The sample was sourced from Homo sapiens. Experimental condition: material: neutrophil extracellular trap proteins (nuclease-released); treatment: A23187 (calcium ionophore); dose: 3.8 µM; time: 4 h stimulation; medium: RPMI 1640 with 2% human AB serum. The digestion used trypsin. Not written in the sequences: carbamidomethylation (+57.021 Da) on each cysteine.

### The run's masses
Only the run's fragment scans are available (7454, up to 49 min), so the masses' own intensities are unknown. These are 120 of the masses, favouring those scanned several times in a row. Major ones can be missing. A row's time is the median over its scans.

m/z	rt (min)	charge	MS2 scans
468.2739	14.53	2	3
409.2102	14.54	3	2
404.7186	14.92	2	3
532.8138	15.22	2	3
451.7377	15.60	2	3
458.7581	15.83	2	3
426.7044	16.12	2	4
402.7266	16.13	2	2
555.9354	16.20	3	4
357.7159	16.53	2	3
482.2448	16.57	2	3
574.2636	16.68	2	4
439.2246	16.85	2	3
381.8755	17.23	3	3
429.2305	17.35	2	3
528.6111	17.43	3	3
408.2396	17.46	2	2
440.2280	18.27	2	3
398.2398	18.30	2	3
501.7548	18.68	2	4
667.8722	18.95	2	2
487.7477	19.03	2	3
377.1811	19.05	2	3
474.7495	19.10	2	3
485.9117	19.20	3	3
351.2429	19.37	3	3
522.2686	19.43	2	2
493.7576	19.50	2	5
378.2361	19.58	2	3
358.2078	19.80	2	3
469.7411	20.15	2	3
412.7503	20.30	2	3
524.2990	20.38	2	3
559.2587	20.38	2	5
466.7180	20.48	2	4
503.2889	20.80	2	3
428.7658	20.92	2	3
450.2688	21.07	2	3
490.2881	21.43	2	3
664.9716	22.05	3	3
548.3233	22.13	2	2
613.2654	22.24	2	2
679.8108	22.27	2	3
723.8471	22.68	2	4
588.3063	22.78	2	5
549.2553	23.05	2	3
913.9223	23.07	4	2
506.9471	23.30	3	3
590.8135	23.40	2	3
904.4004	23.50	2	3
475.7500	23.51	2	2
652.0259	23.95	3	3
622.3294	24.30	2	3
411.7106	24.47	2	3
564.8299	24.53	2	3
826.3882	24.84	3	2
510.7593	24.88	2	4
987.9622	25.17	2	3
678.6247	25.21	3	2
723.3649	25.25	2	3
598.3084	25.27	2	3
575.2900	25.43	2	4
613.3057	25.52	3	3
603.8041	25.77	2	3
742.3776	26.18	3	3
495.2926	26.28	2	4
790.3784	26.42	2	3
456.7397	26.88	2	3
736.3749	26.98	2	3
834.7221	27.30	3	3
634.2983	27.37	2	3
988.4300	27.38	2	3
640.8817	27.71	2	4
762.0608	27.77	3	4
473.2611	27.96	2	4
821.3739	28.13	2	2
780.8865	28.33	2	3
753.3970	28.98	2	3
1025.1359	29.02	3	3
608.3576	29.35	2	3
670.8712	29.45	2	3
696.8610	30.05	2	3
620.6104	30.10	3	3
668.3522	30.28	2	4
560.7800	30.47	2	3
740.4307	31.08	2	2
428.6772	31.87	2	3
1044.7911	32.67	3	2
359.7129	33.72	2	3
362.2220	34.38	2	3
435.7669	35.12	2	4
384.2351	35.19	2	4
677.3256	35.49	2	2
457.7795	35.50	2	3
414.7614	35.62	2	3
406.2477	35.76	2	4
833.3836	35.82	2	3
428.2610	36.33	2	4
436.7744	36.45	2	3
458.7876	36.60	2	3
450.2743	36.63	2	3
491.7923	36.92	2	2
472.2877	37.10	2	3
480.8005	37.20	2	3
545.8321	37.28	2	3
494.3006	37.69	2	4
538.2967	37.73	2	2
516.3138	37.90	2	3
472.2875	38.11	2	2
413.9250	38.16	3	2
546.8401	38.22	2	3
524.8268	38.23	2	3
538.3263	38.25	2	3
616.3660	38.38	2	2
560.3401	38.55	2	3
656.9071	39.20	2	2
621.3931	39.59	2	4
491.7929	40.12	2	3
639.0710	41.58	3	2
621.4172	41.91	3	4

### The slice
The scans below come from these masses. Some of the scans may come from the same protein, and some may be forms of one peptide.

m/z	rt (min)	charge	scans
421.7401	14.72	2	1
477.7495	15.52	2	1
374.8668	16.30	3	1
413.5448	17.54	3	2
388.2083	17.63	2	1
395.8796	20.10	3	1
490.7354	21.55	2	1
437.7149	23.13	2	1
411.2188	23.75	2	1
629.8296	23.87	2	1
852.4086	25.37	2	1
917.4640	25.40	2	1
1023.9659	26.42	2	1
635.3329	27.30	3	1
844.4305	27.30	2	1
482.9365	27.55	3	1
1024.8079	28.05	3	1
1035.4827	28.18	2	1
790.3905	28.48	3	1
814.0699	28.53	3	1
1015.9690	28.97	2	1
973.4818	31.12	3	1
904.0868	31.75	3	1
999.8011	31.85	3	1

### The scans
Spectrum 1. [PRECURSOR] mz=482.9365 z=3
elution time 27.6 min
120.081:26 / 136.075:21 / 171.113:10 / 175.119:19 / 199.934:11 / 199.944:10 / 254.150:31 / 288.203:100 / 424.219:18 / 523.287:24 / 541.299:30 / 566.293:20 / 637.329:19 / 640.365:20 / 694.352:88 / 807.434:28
Proposed peptide: PGVSTVVLGAYDLR (confidence 0.99)
Matched peaks: {"136.075": "imm(Y)", "171.113": "LG internal", "175.119": "y1", "254.150": "b3", "288.203": "y2", "424.219": "b5-H2O", "523.287": "b6-H2O", "541.299": "b6", "566.293": "y4", "637.329": "y5", "640.365": "b7", "694.352": "y6", "807.434": "y7"}

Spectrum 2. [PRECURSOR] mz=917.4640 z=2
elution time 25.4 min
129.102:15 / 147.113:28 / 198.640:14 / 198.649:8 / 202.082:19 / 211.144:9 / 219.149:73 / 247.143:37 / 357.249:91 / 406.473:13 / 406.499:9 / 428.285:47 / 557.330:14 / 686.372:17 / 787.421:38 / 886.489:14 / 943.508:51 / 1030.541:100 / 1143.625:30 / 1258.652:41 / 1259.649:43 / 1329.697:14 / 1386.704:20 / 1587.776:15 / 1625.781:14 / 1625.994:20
Proposed peptide: VFSNGADLSGVTEEAPLK (confidence 0.99)
Matched peaks: {"129.102": "y1-H2O", "147.113": "y1", "202.082": "SN internal", "211.144": "PL internal", "219.149": "a2", "247.143": "b2", "357.249": "y3", "428.285": "y4", "557.330": "y5", "686.372": "y6", "787.421": "y7", "886.489": "y8", "943.508": "y9", "1030.541": "y10", "1143.625": "y11", "1258.652": "y12", "1259.649": "y12 13C", "1329.697": "y13", "1386.704": "y14", "1587.776": "y16"}

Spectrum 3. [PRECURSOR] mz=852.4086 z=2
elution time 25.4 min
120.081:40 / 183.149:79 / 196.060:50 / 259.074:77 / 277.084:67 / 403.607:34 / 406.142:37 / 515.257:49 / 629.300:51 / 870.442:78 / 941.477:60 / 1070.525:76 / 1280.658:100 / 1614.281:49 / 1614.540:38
Proposed peptide: EM(+15.99)FPIEAGAINPENR (confidence 0.99)
Matched peaks: {"120.081": "imm(F)", "259.074": "b2-H2O", "277.084": "b2", "406.142": "b3-H2O", "515.257": "y4", "629.300": "y5", "870.442": "y8", "941.477": "y9", "1070.525": "y10", "1280.658": "y12"}

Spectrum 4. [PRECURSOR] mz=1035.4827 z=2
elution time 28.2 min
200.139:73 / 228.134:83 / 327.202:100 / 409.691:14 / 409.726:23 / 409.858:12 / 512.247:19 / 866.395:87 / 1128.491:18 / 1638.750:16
Proposed peptide: NLVINCEVFDPQEHENI (confidence 0.90)
Matched peaks: {"200.139": "a2", "228.134": "b2", "327.202": "b3", "512.247": "y4", "866.395": "y7", "1128.491": "y9"}

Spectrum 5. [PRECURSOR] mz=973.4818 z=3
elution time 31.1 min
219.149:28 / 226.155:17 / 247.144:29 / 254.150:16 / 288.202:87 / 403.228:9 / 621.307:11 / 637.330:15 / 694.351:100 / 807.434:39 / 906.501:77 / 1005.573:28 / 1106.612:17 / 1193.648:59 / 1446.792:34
Relative to scan 1, the neutral mass is about 1471.64 Da heavier. Shared peaks include scan 1's y2, y5, y6 and y7.
Proposed peptide: FVMTAASCFQSQNPGVSTVVLGAYDLR (confidence 0.90)
Matched peaks: {"219.149": "a2", "247.144": "b2", "254.150": "PGV internal", "288.202": "y2", "403.228": "y3", "621.307": "b6", "637.330": "y5", "694.351": "y6", "807.434": "y7", "906.501": "y8", "1005.573": "y9", "1106.612": "y10", "1193.648": "y11", "1446.792": "y14"}

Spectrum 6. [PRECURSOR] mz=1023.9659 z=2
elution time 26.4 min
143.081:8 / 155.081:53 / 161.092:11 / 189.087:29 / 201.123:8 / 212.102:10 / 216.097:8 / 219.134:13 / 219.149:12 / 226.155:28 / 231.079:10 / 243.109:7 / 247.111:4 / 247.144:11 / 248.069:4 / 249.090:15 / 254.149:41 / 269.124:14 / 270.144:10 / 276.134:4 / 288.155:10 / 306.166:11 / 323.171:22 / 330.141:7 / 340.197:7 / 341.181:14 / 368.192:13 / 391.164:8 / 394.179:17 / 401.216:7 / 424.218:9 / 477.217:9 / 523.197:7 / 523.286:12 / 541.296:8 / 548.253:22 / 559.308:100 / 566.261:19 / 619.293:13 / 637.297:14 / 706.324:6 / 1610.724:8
Proposed peptide: FVM(+15.99)TAASCFQSQNPGVSTV (confidence 0.90)
Matched peaks: {"143.081": "AA internal", "155.081": "PG internal", "161.092": "ST-CO internal", "189.087": "ST internal", "201.123": "y2-H2O", "212.102": "NP internal", "216.097": "QS internal", "219.134": "y2", "219.149": "a2", "231.079": "M(+15.99)T-H2O internal", "243.109": "QN internal", "247.111": "VM(+15.99) internal", "247.144": "b2", "248.069": "SC internal", "249.090": "M(+15.99)T internal", "254.149": "PGV internal", "269.124": "NPG internal", "276.134": "FQ internal", "288.155": "y3-H2O", "306.166": "y3", "330.141": "SQN internal", "341.181": "PGVS internal", "368.192": "NPGV internal", "391.164": "M(+15.99)TAA internal", "394.179": "b3", "477.217": "b4-H2O", "523.197": "SCFQ internal", "541.296": "y6-H2O", "548.253": "b5-H2O", "559.308": "y6", "566.261": "b5", "619.293": "b6-H2O", "637.297": "b6", "706.324": "b7-H2O"}

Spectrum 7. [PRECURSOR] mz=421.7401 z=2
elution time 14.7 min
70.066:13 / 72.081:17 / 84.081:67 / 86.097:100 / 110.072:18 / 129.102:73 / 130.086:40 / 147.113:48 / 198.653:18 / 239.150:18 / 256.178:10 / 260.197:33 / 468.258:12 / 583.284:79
Proposed peptide: VRPDDLK (confidence 0.99)
Matched peaks: {"70.066": "imm(P)", "72.081": "imm(V)", "84.081": "imm(K-NH3)", "86.097": "imm(L/I)", "129.102": "y1-H2O", "130.086": "y1-NH3", "147.113": "y1", "239.150": "b2-NH3", "256.178": "b2", "260.197": "y2", "468.258": "b4", "583.284": "b5"}

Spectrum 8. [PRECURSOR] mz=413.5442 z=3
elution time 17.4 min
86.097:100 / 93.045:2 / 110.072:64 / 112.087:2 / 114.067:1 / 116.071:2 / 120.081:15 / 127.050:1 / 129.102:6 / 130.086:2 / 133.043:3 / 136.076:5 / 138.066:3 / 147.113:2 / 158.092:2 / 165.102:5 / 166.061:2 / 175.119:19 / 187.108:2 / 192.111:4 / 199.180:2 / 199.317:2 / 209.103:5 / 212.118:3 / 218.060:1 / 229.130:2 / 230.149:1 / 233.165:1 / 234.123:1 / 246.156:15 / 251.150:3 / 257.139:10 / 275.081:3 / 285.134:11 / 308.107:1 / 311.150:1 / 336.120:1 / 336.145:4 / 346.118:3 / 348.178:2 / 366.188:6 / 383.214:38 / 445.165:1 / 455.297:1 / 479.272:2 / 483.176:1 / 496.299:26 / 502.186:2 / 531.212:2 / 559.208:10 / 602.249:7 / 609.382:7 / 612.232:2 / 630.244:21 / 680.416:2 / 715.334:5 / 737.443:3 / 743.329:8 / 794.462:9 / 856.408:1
Proposed peptide: HFCGGALIHAR (confidence 0.99)
Matched peaks: {"86.097": "imm(L/I)", "110.072": "imm(H)", "112.087": "imm(R-NH3)", "120.081": "imm(F)", "133.043": "imm(C(cam))", "158.092": "y1-NH3", "175.119": "y1", "192.111": "y3^2", "209.103": "HA internal", "218.060": "CG internal", "229.130": "y2-NH3", "246.156": "y2", "251.150": "IH internal", "257.139": "a2", "275.081": "CGG internal", "285.134": "b2", "308.107": "FC internal", "346.118": "CGGA internal", "366.188": "y3-NH3", "383.214": "y3", "445.165": "b3", "479.272": "y4-NH3", "496.299": "y4", "502.186": "b4", "531.212": "a5", "559.208": "b5", "602.249": "a6", "609.382": "y5", "612.232": "b6-H2O", "630.244": "b6", "680.416": "y6", "715.334": "a7", "737.443": "y7", "743.329": "b7", "794.462": "y8", "856.408": "b8"}

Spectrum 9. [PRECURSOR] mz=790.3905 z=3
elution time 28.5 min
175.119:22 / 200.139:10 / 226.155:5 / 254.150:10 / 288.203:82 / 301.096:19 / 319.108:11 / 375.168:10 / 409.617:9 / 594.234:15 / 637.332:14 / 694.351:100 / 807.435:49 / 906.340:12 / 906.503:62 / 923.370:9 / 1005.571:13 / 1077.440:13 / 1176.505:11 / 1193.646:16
Against scan 5, the neutral mass is about 549.27 Da lighter. Shared peaks include that scan's y2, y5, y6, y7, y8, y9 and y11.
Proposed peptide: ASCFQSQNPGVSTVVLGAYDLR (confidence 0.99)
Matched peaks: {"175.119": "y1", "254.150": "PGV internal", "288.203": "y2", "301.096": "b3-H2O", "319.108": "b3", "594.234": "b5", "637.332": "y5", "694.351": "y6", "807.435": "y7", "906.340": "b8-NH3", "906.503": "y8", "923.370": "b8", "1005.571": "y9", "1077.440": "b10", "1176.505": "b11", "1193.646": "y11"}

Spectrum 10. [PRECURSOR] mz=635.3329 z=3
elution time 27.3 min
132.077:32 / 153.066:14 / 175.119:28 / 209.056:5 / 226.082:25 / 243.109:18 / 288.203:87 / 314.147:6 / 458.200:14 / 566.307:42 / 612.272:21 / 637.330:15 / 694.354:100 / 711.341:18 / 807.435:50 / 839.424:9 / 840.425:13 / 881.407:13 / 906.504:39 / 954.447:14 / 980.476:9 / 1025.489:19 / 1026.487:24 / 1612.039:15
Against scan 1, this peptide measures about 457.19 Da heavier. Recurring here: that scan's y1, y2, y5, y6 and y7. Moved by the same mass: scan 1's b3 to 711.341 (b7 here).
Proposed peptide: QSQNPGVSTVVLGAYDLR (confidence 0.99)
Matched peaks: {"175.119": "y1", "243.109": "QN internal", "288.203": "y2", "458.200": "b4", "612.272": "b6", "637.330": "y5", "694.354": "y6", "711.341": "b7", "807.435": "y7", "881.407": "b9-H2O", "906.504": "y8", "980.476": "b10-H2O"}

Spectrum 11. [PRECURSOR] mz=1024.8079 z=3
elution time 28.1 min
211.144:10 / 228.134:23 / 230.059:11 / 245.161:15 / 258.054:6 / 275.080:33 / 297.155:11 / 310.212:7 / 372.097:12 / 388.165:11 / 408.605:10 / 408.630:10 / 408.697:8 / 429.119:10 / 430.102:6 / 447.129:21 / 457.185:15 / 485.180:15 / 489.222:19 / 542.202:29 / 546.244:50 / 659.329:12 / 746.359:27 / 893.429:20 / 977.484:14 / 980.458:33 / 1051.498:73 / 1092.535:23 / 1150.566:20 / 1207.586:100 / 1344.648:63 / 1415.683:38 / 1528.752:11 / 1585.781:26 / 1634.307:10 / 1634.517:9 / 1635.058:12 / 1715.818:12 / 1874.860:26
Proposed peptide: GGICNGDGGTPLVCEGLAHGVASFSLGPCGR (confidence 0.99)
Matched peaks: {"211.144": "PL internal", "228.134": "b3", "275.080": "CN internal", "310.212": "PLV internal", "388.165": "b4", "447.129": "CNGD internal", "485.180": "b5-NH3", "489.222": "y4", "542.202": "b6-NH3", "546.244": "y5", "659.329": "y6", "746.359": "y7", "893.429": "y8", "980.458": "y9", "1051.498": "y10", "1092.535": "y21^2", "1150.566": "y11", "1207.586": "y12", "1344.648": "y13", "1415.683": "y14", "1585.781": "y16", "1874.860": "y18"}

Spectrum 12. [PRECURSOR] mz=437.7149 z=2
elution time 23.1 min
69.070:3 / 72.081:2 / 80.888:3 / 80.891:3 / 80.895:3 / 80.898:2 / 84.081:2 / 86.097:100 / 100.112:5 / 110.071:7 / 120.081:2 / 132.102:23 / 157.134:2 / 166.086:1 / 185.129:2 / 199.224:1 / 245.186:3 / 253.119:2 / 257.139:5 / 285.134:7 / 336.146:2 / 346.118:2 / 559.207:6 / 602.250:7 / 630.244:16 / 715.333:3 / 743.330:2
Against scan 8, this peptide measures about 364.20 Da lighter. Recurring here: that scan's b2, b5, b6 and b7. Shifted by that mass: that scan's y4 to 132.102 (y1 here), y5 to 245.186 (y2 here).
Proposed peptide: HFCGGALI (confidence 0.95)
Matched peaks: {"86.097": "imm(L/I)", "110.071": "imm(H)", "120.081": "imm(F)", "132.102": "y1", "157.134": "AL-CO internal", "185.129": "AL internal", "245.186": "y2", "257.139": "a2", "285.134": "b2", "346.118": "CGGA internal", "559.207": "b5", "602.250": "a6", "630.244": "b6", "715.333": "a7", "743.330": "b7"}

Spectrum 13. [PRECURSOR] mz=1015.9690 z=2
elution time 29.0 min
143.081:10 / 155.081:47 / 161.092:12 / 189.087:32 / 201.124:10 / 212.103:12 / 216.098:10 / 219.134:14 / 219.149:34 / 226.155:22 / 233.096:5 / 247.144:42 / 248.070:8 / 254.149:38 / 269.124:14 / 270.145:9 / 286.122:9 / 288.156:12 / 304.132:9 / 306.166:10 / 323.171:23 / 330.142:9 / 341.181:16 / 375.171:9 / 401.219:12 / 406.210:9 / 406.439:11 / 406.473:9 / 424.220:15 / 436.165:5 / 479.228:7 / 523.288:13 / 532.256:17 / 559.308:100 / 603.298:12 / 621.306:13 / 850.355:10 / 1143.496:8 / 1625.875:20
Relative to scan 6, this peptide measures about 15.99 Da lighter. Shared peaks include scan 6's b2, y2, y3 and y6. Shifted by that mass: scan 6's b6 to 621.306.
Proposed peptide: FVMTAASCFQSQNPGVSTV (confidence 0.90)
Matched peaks: {"143.081": "AA internal", "155.081": "PG internal", "161.092": "ST-CO internal", "189.087": "ST internal", "201.124": "y2-H2O", "212.103": "NP internal", "216.098": "QS internal", "219.134": "y2", "219.149": "a2", "233.096": "MT internal", "247.144": "b2", "248.070": "SC internal", "254.149": "PGV internal", "269.124": "NPG internal", "286.122": "MTA-H2O internal", "288.156": "y3-H2O", "304.132": "MTA internal", "306.166": "y3", "330.142": "SQN internal", "341.181": "PGVS internal", "375.171": "MTAA internal", "436.165": "CFQ internal", "479.228": "b4", "532.256": "b5-H2O", "559.308": "y6", "603.298": "b6-H2O", "621.306": "b6", "850.355": "b8-H2O", "1143.496": "b10"}

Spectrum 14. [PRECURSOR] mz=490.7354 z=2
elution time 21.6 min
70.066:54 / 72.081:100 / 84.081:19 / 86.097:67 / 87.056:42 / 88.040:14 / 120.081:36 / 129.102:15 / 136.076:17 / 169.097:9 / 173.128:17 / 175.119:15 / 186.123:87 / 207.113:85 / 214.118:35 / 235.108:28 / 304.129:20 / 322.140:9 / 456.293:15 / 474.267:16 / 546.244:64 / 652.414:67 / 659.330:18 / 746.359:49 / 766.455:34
Against scan 11, this peptide measures about 2091.95 Da lighter. The peaks in common include scan 11's y5, y6 and y7.
Proposed peptide: SFSLGPCGR (confidence 0.99)
Matched peaks: {"70.066": "imm(P)", "86.097": "imm(L/I)", "120.081": "imm(F)", "175.119": "y1", "207.113": "a2", "235.108": "b2", "304.129": "b3-H2O", "322.140": "b3", "546.244": "y5", "659.330": "y6", "746.359": "y7"}

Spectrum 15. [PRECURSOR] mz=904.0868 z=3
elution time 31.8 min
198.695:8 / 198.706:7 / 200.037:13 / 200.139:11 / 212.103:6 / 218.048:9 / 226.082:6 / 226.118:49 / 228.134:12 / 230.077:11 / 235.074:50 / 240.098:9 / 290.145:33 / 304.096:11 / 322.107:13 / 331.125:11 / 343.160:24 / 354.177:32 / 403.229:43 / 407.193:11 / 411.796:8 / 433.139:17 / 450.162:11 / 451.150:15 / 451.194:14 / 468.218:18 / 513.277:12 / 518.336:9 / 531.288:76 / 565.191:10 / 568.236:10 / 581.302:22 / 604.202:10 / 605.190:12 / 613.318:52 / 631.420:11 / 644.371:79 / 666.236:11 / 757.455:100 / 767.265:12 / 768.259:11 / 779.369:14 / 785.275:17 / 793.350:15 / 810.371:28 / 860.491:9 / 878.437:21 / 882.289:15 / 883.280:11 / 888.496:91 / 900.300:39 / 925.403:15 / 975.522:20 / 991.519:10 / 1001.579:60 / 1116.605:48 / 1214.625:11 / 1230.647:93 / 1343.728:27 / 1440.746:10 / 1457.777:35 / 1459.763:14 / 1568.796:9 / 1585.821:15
Proposed peptide: SM(+15.99)SENGYDPQQNLNDLMLLQLDR (confidence 0.99)
Matched peaks: {"200.139": "NL-CO internal", "226.118": "PQ internal", "228.134": "NL internal", "230.077": "ND internal", "235.074": "b2", "290.145": "y2", "304.096": "b3-H2O", "322.107": "b3", "331.125": "SEN internal", "343.160": "LND internal", "354.177": "PQQ internal", "403.229": "y3", "433.139": "b4-H2O", "450.162": "NGYD internal", "451.150": "b4", "468.218": "PQQN internal", "513.277": "y4-H2O", "531.288": "y4", "565.191": "b5", "581.302": "PQQNL internal", "604.202": "b6-H2O", "605.190": "b6-NH3", "644.371": "y5", "757.455": "y6", "767.265": "b7-H2O", "785.275": "b7", "882.289": "b8-H2O", "883.280": "b8-NH3", "888.496": "y7", "900.300": "b8", "1001.579": "y8", "1116.605": "y9", "1230.647": "y10", "1343.728": "y11", "1440.746": "y12-NH3", "1457.777": "y12", "1568.796": "y13-NH3", "1585.821": "y13"}

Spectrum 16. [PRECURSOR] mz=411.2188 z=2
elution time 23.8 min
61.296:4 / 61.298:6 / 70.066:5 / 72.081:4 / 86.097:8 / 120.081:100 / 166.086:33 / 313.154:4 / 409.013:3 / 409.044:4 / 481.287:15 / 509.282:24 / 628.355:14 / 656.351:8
Proposed peptide: RPPSAFF (confidence 0.30)
Matched peaks: {"70.066": "imm(P)", "120.081": "imm(F)", "166.086": "y1", "313.154": "y2", "481.287": "a5", "509.282": "b5", "628.355": "a6", "656.351": "b6"}

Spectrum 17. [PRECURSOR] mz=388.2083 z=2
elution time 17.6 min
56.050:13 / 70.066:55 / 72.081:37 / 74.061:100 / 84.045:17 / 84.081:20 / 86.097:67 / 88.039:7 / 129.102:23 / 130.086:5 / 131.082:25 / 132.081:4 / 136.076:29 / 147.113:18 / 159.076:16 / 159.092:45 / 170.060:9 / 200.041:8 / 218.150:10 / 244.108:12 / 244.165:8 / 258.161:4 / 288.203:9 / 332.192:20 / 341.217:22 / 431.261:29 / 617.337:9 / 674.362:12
Proposed peptide: TGWGNLK (confidence 0.98)
Matched peaks: {"74.061": "a1", "84.081": "imm(K-NH3)", "86.097": "imm(L/I)", "129.102": "y1-H2O", "130.086": "y1-NH3", "131.082": "a2", "147.113": "y1", "159.076": "b2", "159.092": "imm(W)", "244.108": "GW internal", "431.261": "y4", "617.337": "y5", "674.362": "y6"}

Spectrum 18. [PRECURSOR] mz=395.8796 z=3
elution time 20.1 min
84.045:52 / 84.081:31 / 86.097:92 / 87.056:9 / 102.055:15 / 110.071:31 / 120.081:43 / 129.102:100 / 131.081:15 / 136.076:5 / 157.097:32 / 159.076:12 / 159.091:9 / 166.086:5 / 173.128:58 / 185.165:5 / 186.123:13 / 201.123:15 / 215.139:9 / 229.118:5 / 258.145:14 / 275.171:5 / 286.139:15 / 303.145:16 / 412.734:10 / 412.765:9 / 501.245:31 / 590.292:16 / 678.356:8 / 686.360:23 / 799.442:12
Proposed peptide: TGVELGKPTHF (confidence 0.99)
Matched peaks: {"84.045": "imm(E-H2O)", "84.081": "imm(K-NH3)", "86.097": "imm(L/I)", "102.055": "imm(E)", "110.071": "imm(H)", "120.081": "imm(F)", "129.102": "GV-CO internal", "131.081": "a2", "157.097": "GV internal", "159.076": "b2", "166.086": "y1", "186.123": "GK internal", "201.123": "VE-CO internal", "229.118": "VE internal", "258.145": "b3", "286.139": "GVE internal", "303.145": "y2", "501.245": "y4", "686.360": "y6", "799.442": "y7"}

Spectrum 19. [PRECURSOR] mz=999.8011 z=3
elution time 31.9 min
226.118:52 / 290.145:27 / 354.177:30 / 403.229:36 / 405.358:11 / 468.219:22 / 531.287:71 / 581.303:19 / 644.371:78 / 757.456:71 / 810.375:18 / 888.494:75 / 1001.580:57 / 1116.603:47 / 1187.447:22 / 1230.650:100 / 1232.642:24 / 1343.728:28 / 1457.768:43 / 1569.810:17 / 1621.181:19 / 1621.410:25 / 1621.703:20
Compared with scan 15, this peptide measures about 287.14 Da heavier. The peaks in common include scan 15's y5, y6, y7, y8, y9, y10, y11 and y12. Moved by the same mass: that scan's b8 to 1187.447 (b11 here).
Proposed peptide: SISSM(+15.99)SENGYDPQQNLNDLMLLQLDR (confidence 0.90)
Matched peaks: {"226.118": "PQ internal", "290.145": "y2", "354.177": "PQQ internal", "403.229": "y3", "468.219": "PQQN internal", "531.287": "y4", "581.303": "PQQNL internal", "644.371": "y5", "757.456": "y6", "888.494": "y7", "1001.580": "y8", "1116.603": "y9", "1187.447": "b11", "1230.650": "y10", "1343.728": "y11", "1457.768": "y12"}

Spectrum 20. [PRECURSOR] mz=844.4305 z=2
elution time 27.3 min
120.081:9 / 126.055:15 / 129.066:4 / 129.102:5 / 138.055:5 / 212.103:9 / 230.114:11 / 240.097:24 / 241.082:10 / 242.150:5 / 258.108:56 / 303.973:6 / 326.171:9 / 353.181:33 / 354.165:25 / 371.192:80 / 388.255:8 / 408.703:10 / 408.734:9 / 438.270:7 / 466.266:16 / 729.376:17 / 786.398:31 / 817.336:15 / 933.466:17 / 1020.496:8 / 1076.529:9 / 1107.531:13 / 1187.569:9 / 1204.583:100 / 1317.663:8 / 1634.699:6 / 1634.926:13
Proposed peptide: QELLPSSFGPEDLQK (confidence 0.99)
Matched peaks: {"120.081": "imm(F)", "129.102": "y1-H2O", "230.114": "a2", "240.097": "b2-H2O", "241.082": "b2-NH3", "242.150": "LQ internal", "258.108": "b2", "353.181": "b3-H2O", "354.165": "b3-NH3", "371.192": "b3", "388.255": "y3", "466.266": "b4-H2O", "729.376": "y6", "786.398": "y7", "933.466": "y8", "1020.496": "y9", "1107.531": "y10", "1204.583": "y11", "1317.663": "y12"}

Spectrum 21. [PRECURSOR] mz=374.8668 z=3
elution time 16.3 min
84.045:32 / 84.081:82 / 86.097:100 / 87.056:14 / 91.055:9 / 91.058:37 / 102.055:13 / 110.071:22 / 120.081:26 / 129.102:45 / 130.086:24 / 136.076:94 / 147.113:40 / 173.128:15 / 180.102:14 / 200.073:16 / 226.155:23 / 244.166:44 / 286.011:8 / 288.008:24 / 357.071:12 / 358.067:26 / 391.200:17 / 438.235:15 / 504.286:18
Proposed peptide: KPETYLM(+15.99)PK (confidence 0.99)
Matched peaks: {"84.045": "imm(E-H2O)", "84.081": "imm(K-NH3)", "86.097": "imm(L/I)", "102.055": "imm(E)", "129.102": "y1-H2O", "130.086": "y1-NH3", "136.076": "imm(Y)", "147.113": "y1", "226.155": "b2", "244.166": "y2", "391.200": "y3", "438.235": "b4-H2O", "504.286": "y4"}

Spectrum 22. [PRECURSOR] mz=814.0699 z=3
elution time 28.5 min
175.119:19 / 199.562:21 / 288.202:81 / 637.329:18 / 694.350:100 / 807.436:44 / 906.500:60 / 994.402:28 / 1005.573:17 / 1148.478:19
Against scan 9, the neutral mass is about 71.04 Da heavier. Recurring here: scan 9's y1, y2, y5, y6, y7, y8 and y9. Shifted by that mass: that scan's b8 to 994.402 (b9 here), b10 to 1148.478 (b11 here).
Proposed peptide: AASCFQSQNPGVSTVVLGAYDLR (confidence 0.90)
Matched peaks: {"175.119": "y1", "288.202": "y2", "637.329": "y5", "694.350": "y6", "807.436": "y7", "906.500": "y8", "994.402": "b9", "1005.573": "y9", "1148.478": "b11"}

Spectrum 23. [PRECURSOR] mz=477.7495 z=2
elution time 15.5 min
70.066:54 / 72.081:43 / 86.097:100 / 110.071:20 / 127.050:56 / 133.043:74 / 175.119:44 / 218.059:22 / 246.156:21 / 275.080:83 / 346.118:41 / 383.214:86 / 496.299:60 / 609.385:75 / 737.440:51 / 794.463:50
Relative to scan 8, the neutral mass is about 284.13 Da lighter. The peaks in common include that scan's y1, y2, y3, y4, y5, y7 and y8. Moved by the same mass: that scan's b4 to 218.059 (b2 here), b5 to 275.080 (b3 here), b6 to 346.118 (b4 here).
Proposed peptide: CGGALIHAR (confidence 0.99)
Matched peaks: {"86.097": "imm(L/I)", "110.071": "imm(H)", "133.043": "a1", "175.119": "y1", "218.059": "b2", "246.156": "y2", "275.080": "b3", "346.118": "b4", "383.214": "y3", "496.299": "y4", "609.385": "y5", "737.440": "y7", "794.463": "y8"}

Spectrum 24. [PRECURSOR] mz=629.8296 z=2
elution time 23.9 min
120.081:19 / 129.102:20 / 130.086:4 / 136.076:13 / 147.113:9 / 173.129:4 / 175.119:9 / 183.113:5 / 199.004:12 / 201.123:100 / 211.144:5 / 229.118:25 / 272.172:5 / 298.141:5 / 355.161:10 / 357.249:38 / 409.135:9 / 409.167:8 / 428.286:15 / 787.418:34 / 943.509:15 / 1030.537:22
Against scan 2, the neutral mass is about 575.27 Da lighter. Shared peaks include that scan's y1, y3, y4, y7, y9 and y10.
Proposed peptide: DLSGVTEEAPLK (confidence 0.99)
Matched peaks: {"129.102": "y1-H2O", "130.086": "y1-NH3", "147.113": "y1", "201.123": "a2", "211.144": "PL internal", "229.118": "b2", "298.141": "b3-H2O", "355.161": "b4-H2O", "357.249": "y3", "428.286": "y4", "787.418": "y7", "943.509": "y9", "1030.537": "y10"}

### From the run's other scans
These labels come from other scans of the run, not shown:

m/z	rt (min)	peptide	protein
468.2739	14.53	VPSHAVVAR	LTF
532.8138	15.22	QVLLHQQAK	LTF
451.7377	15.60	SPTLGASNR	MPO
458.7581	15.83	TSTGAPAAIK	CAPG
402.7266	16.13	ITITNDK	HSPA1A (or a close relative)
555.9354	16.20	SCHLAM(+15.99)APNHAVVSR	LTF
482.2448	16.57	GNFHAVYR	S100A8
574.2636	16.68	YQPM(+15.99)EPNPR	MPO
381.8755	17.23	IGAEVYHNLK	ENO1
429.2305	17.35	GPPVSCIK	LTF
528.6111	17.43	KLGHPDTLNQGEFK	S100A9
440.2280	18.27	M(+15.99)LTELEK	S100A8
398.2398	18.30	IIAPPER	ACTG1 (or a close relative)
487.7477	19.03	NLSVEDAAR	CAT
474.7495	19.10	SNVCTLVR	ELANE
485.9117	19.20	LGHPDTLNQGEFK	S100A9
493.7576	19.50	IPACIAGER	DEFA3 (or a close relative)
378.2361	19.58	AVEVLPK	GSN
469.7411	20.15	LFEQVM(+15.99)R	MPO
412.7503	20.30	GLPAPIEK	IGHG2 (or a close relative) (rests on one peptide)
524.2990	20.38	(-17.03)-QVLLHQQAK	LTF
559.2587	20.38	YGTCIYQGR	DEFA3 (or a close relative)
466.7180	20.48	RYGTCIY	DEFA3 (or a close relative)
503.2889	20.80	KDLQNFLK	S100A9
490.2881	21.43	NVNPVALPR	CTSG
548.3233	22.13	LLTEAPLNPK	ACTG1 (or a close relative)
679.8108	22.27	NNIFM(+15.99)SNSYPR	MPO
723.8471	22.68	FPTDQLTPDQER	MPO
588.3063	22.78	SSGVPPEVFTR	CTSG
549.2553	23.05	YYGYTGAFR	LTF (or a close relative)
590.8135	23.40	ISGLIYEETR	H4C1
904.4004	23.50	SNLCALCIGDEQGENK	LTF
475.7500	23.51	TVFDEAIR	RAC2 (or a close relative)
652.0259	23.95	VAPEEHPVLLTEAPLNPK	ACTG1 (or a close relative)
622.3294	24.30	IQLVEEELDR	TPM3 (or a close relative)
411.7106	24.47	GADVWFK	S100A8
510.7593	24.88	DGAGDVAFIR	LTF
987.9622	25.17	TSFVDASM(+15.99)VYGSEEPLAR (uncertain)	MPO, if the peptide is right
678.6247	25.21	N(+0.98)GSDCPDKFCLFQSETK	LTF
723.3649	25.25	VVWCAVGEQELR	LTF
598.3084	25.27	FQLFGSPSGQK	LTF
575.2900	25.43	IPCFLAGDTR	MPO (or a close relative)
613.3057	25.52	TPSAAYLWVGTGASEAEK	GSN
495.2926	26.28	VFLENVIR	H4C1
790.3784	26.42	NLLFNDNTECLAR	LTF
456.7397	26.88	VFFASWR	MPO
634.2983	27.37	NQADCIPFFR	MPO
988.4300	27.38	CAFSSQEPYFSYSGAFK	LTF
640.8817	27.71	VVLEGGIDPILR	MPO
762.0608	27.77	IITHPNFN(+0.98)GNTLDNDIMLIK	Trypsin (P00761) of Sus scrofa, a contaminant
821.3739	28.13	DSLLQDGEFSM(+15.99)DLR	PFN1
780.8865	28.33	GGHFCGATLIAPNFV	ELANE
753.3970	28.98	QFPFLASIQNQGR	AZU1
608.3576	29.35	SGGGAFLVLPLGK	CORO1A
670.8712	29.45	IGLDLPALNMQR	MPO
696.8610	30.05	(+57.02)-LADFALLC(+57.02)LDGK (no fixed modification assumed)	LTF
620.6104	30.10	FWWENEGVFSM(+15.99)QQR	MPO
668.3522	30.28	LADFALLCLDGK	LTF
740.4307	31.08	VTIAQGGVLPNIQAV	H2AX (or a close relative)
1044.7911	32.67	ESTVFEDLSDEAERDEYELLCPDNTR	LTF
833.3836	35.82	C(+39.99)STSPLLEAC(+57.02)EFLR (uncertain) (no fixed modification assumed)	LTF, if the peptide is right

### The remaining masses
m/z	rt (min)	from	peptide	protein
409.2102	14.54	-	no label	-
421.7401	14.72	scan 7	VRPDDLK	NCF1B (or a close relative)
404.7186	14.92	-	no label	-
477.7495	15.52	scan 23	CGGALIHAR	AZU1
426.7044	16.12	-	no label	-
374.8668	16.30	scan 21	KPETYLM(+15.99)PK	NCF1B (or a close relative)
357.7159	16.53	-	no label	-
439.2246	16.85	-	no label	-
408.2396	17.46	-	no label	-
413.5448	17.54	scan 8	HFCGGALIHAR	AZU1
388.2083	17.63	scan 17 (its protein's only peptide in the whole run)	TGWGNLK	F2 (rests on one peptide)
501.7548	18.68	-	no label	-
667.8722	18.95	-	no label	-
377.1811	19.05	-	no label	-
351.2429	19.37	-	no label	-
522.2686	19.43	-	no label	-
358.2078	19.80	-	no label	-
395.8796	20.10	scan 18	TGVELGKPTHF	FLNA
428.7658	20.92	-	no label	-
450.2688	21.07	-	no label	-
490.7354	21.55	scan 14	SFSLGPCGR	AZU1
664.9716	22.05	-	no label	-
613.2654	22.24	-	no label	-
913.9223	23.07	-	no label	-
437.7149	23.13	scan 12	HFCGGALI	AZU1 (or a close relative)
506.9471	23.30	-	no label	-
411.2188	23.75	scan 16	RPPSAFF (only a guess)	HMGB2 (or a close relative), if the peptide is right
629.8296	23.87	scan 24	DLSGVTEEAPLK	SERPINA1
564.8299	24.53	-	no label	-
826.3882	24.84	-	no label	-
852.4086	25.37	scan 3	EM(+15.99)FPIEAGAINPENR	NCF1B (or a close relative)
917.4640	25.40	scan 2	VFSNGADLSGVTEEAPLK	SERPINA1
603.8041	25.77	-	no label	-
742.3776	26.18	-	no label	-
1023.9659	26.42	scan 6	FVM(+15.99)TAASCFQSQNPGVSTV	AZU1
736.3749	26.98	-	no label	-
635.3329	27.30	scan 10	QSQNPGVSTVVLGAYDLR	AZU1
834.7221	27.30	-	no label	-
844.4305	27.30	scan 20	QELLPSSFGPEDLQK	CDA
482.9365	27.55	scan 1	PGVSTVVLGAYDLR	AZU1
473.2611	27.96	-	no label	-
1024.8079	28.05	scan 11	GGICNGDGGTPLVCEGLAHGVASFSLGPCGR	AZU1
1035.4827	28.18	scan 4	NLVINCEVFDPQEHENI	HRG
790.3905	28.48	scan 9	ASCFQSQNPGVSTVVLGAYDLR	AZU1
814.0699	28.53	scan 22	AASCFQSQNPGVSTVVLGAYDLR	AZU1
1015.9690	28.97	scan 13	FVMTAASCFQSQNPGVSTV	AZU1
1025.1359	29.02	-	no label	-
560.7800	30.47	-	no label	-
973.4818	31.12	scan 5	FVMTAASCFQSQNPGVSTVVLGAYDLR	AZU1
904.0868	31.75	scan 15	SM(+15.99)SENGYDPQQNLNDLMLLQLDR	AZU1
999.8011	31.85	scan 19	SISSM(+15.99)SENGYDPQQNLNDLMLLQLDR	AZU1
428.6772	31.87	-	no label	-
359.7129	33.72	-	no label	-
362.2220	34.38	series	probably an ethoxylated polymer, one of a series with steps of C2H4O	-
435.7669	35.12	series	probably an ethoxylated polymer, one of a series with steps of C2H4O	-
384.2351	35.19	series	probably an ethoxylated polymer, one of a series with steps of C2H4O	-
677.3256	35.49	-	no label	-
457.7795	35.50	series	probably an ethoxylated polymer, one of a series with steps of C2H4O	-
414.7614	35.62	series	probably an ethoxylated polymer, one of a series with steps of C2H4O	-
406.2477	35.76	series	probably an ethoxylated polymer, one of a series with steps of C2H4O	-
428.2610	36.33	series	probably an ethoxylated polymer, one of a series with steps of C2H4O	-
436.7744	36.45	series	probably an ethoxylated polymer, one of a series with steps of C2H4O	-
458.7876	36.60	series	probably an ethoxylated polymer, one of a series with steps of C2H4O	-
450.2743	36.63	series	probably an ethoxylated polymer, one of a series with steps of C2H4O	-
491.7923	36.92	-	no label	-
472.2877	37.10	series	probably an ethoxylated polymer, one of a series with steps of C2H4O	-
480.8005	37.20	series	probably an ethoxylated polymer, one of a series with steps of C2H4O	-
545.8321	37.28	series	probably an ethoxylated polymer, one of a series with steps of C2H4O	-
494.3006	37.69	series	probably an ethoxylated polymer, one of a series with steps of C2H4O	-
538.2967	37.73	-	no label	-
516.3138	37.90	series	probably an ethoxylated polymer, one of a series with steps of C2H4O	-
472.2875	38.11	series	probably an ethoxylated polymer, one of a series with steps of C2H4O	-
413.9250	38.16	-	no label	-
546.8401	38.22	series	probably an ethoxylated polymer, one of a series with steps of C2H4O	-
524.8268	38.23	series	probably an ethoxylated polymer, one of a series with steps of C2H4O	-
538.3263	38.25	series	probably an ethoxylated polymer, one of a series with steps of C2H4O	-
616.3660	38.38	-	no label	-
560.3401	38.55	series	probably an ethoxylated polymer, one of a series with steps of C2H4O	-
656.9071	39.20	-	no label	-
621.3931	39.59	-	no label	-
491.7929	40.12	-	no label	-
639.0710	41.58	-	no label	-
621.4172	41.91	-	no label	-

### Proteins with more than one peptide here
- Scans 1, 5, 6, 8, 9, 10, 11, 12, 13, 14, 15, 19, 22 and 23: 13 peptides of Azurocidin (AZU1, P20160). These scans cover residues 50-87, 98-123 and 194-224 of its 251 residues. 1 of the peptides could also come from a close relative.
- Scans 2 and 24: 2 peptides of Alpha-1-antitrypsin (SERPINA1, P01009). These scans cover residues 335-352 of its 418 residues.
- Scans 3, 7 and 21: 3 peptides of Putative neutrophil cytosol factor 1B (NCF1B, A6NI72). These scans cover residues 57-71, 121-127 and 136-144 of its 391 residues. Each could also come from a close relative.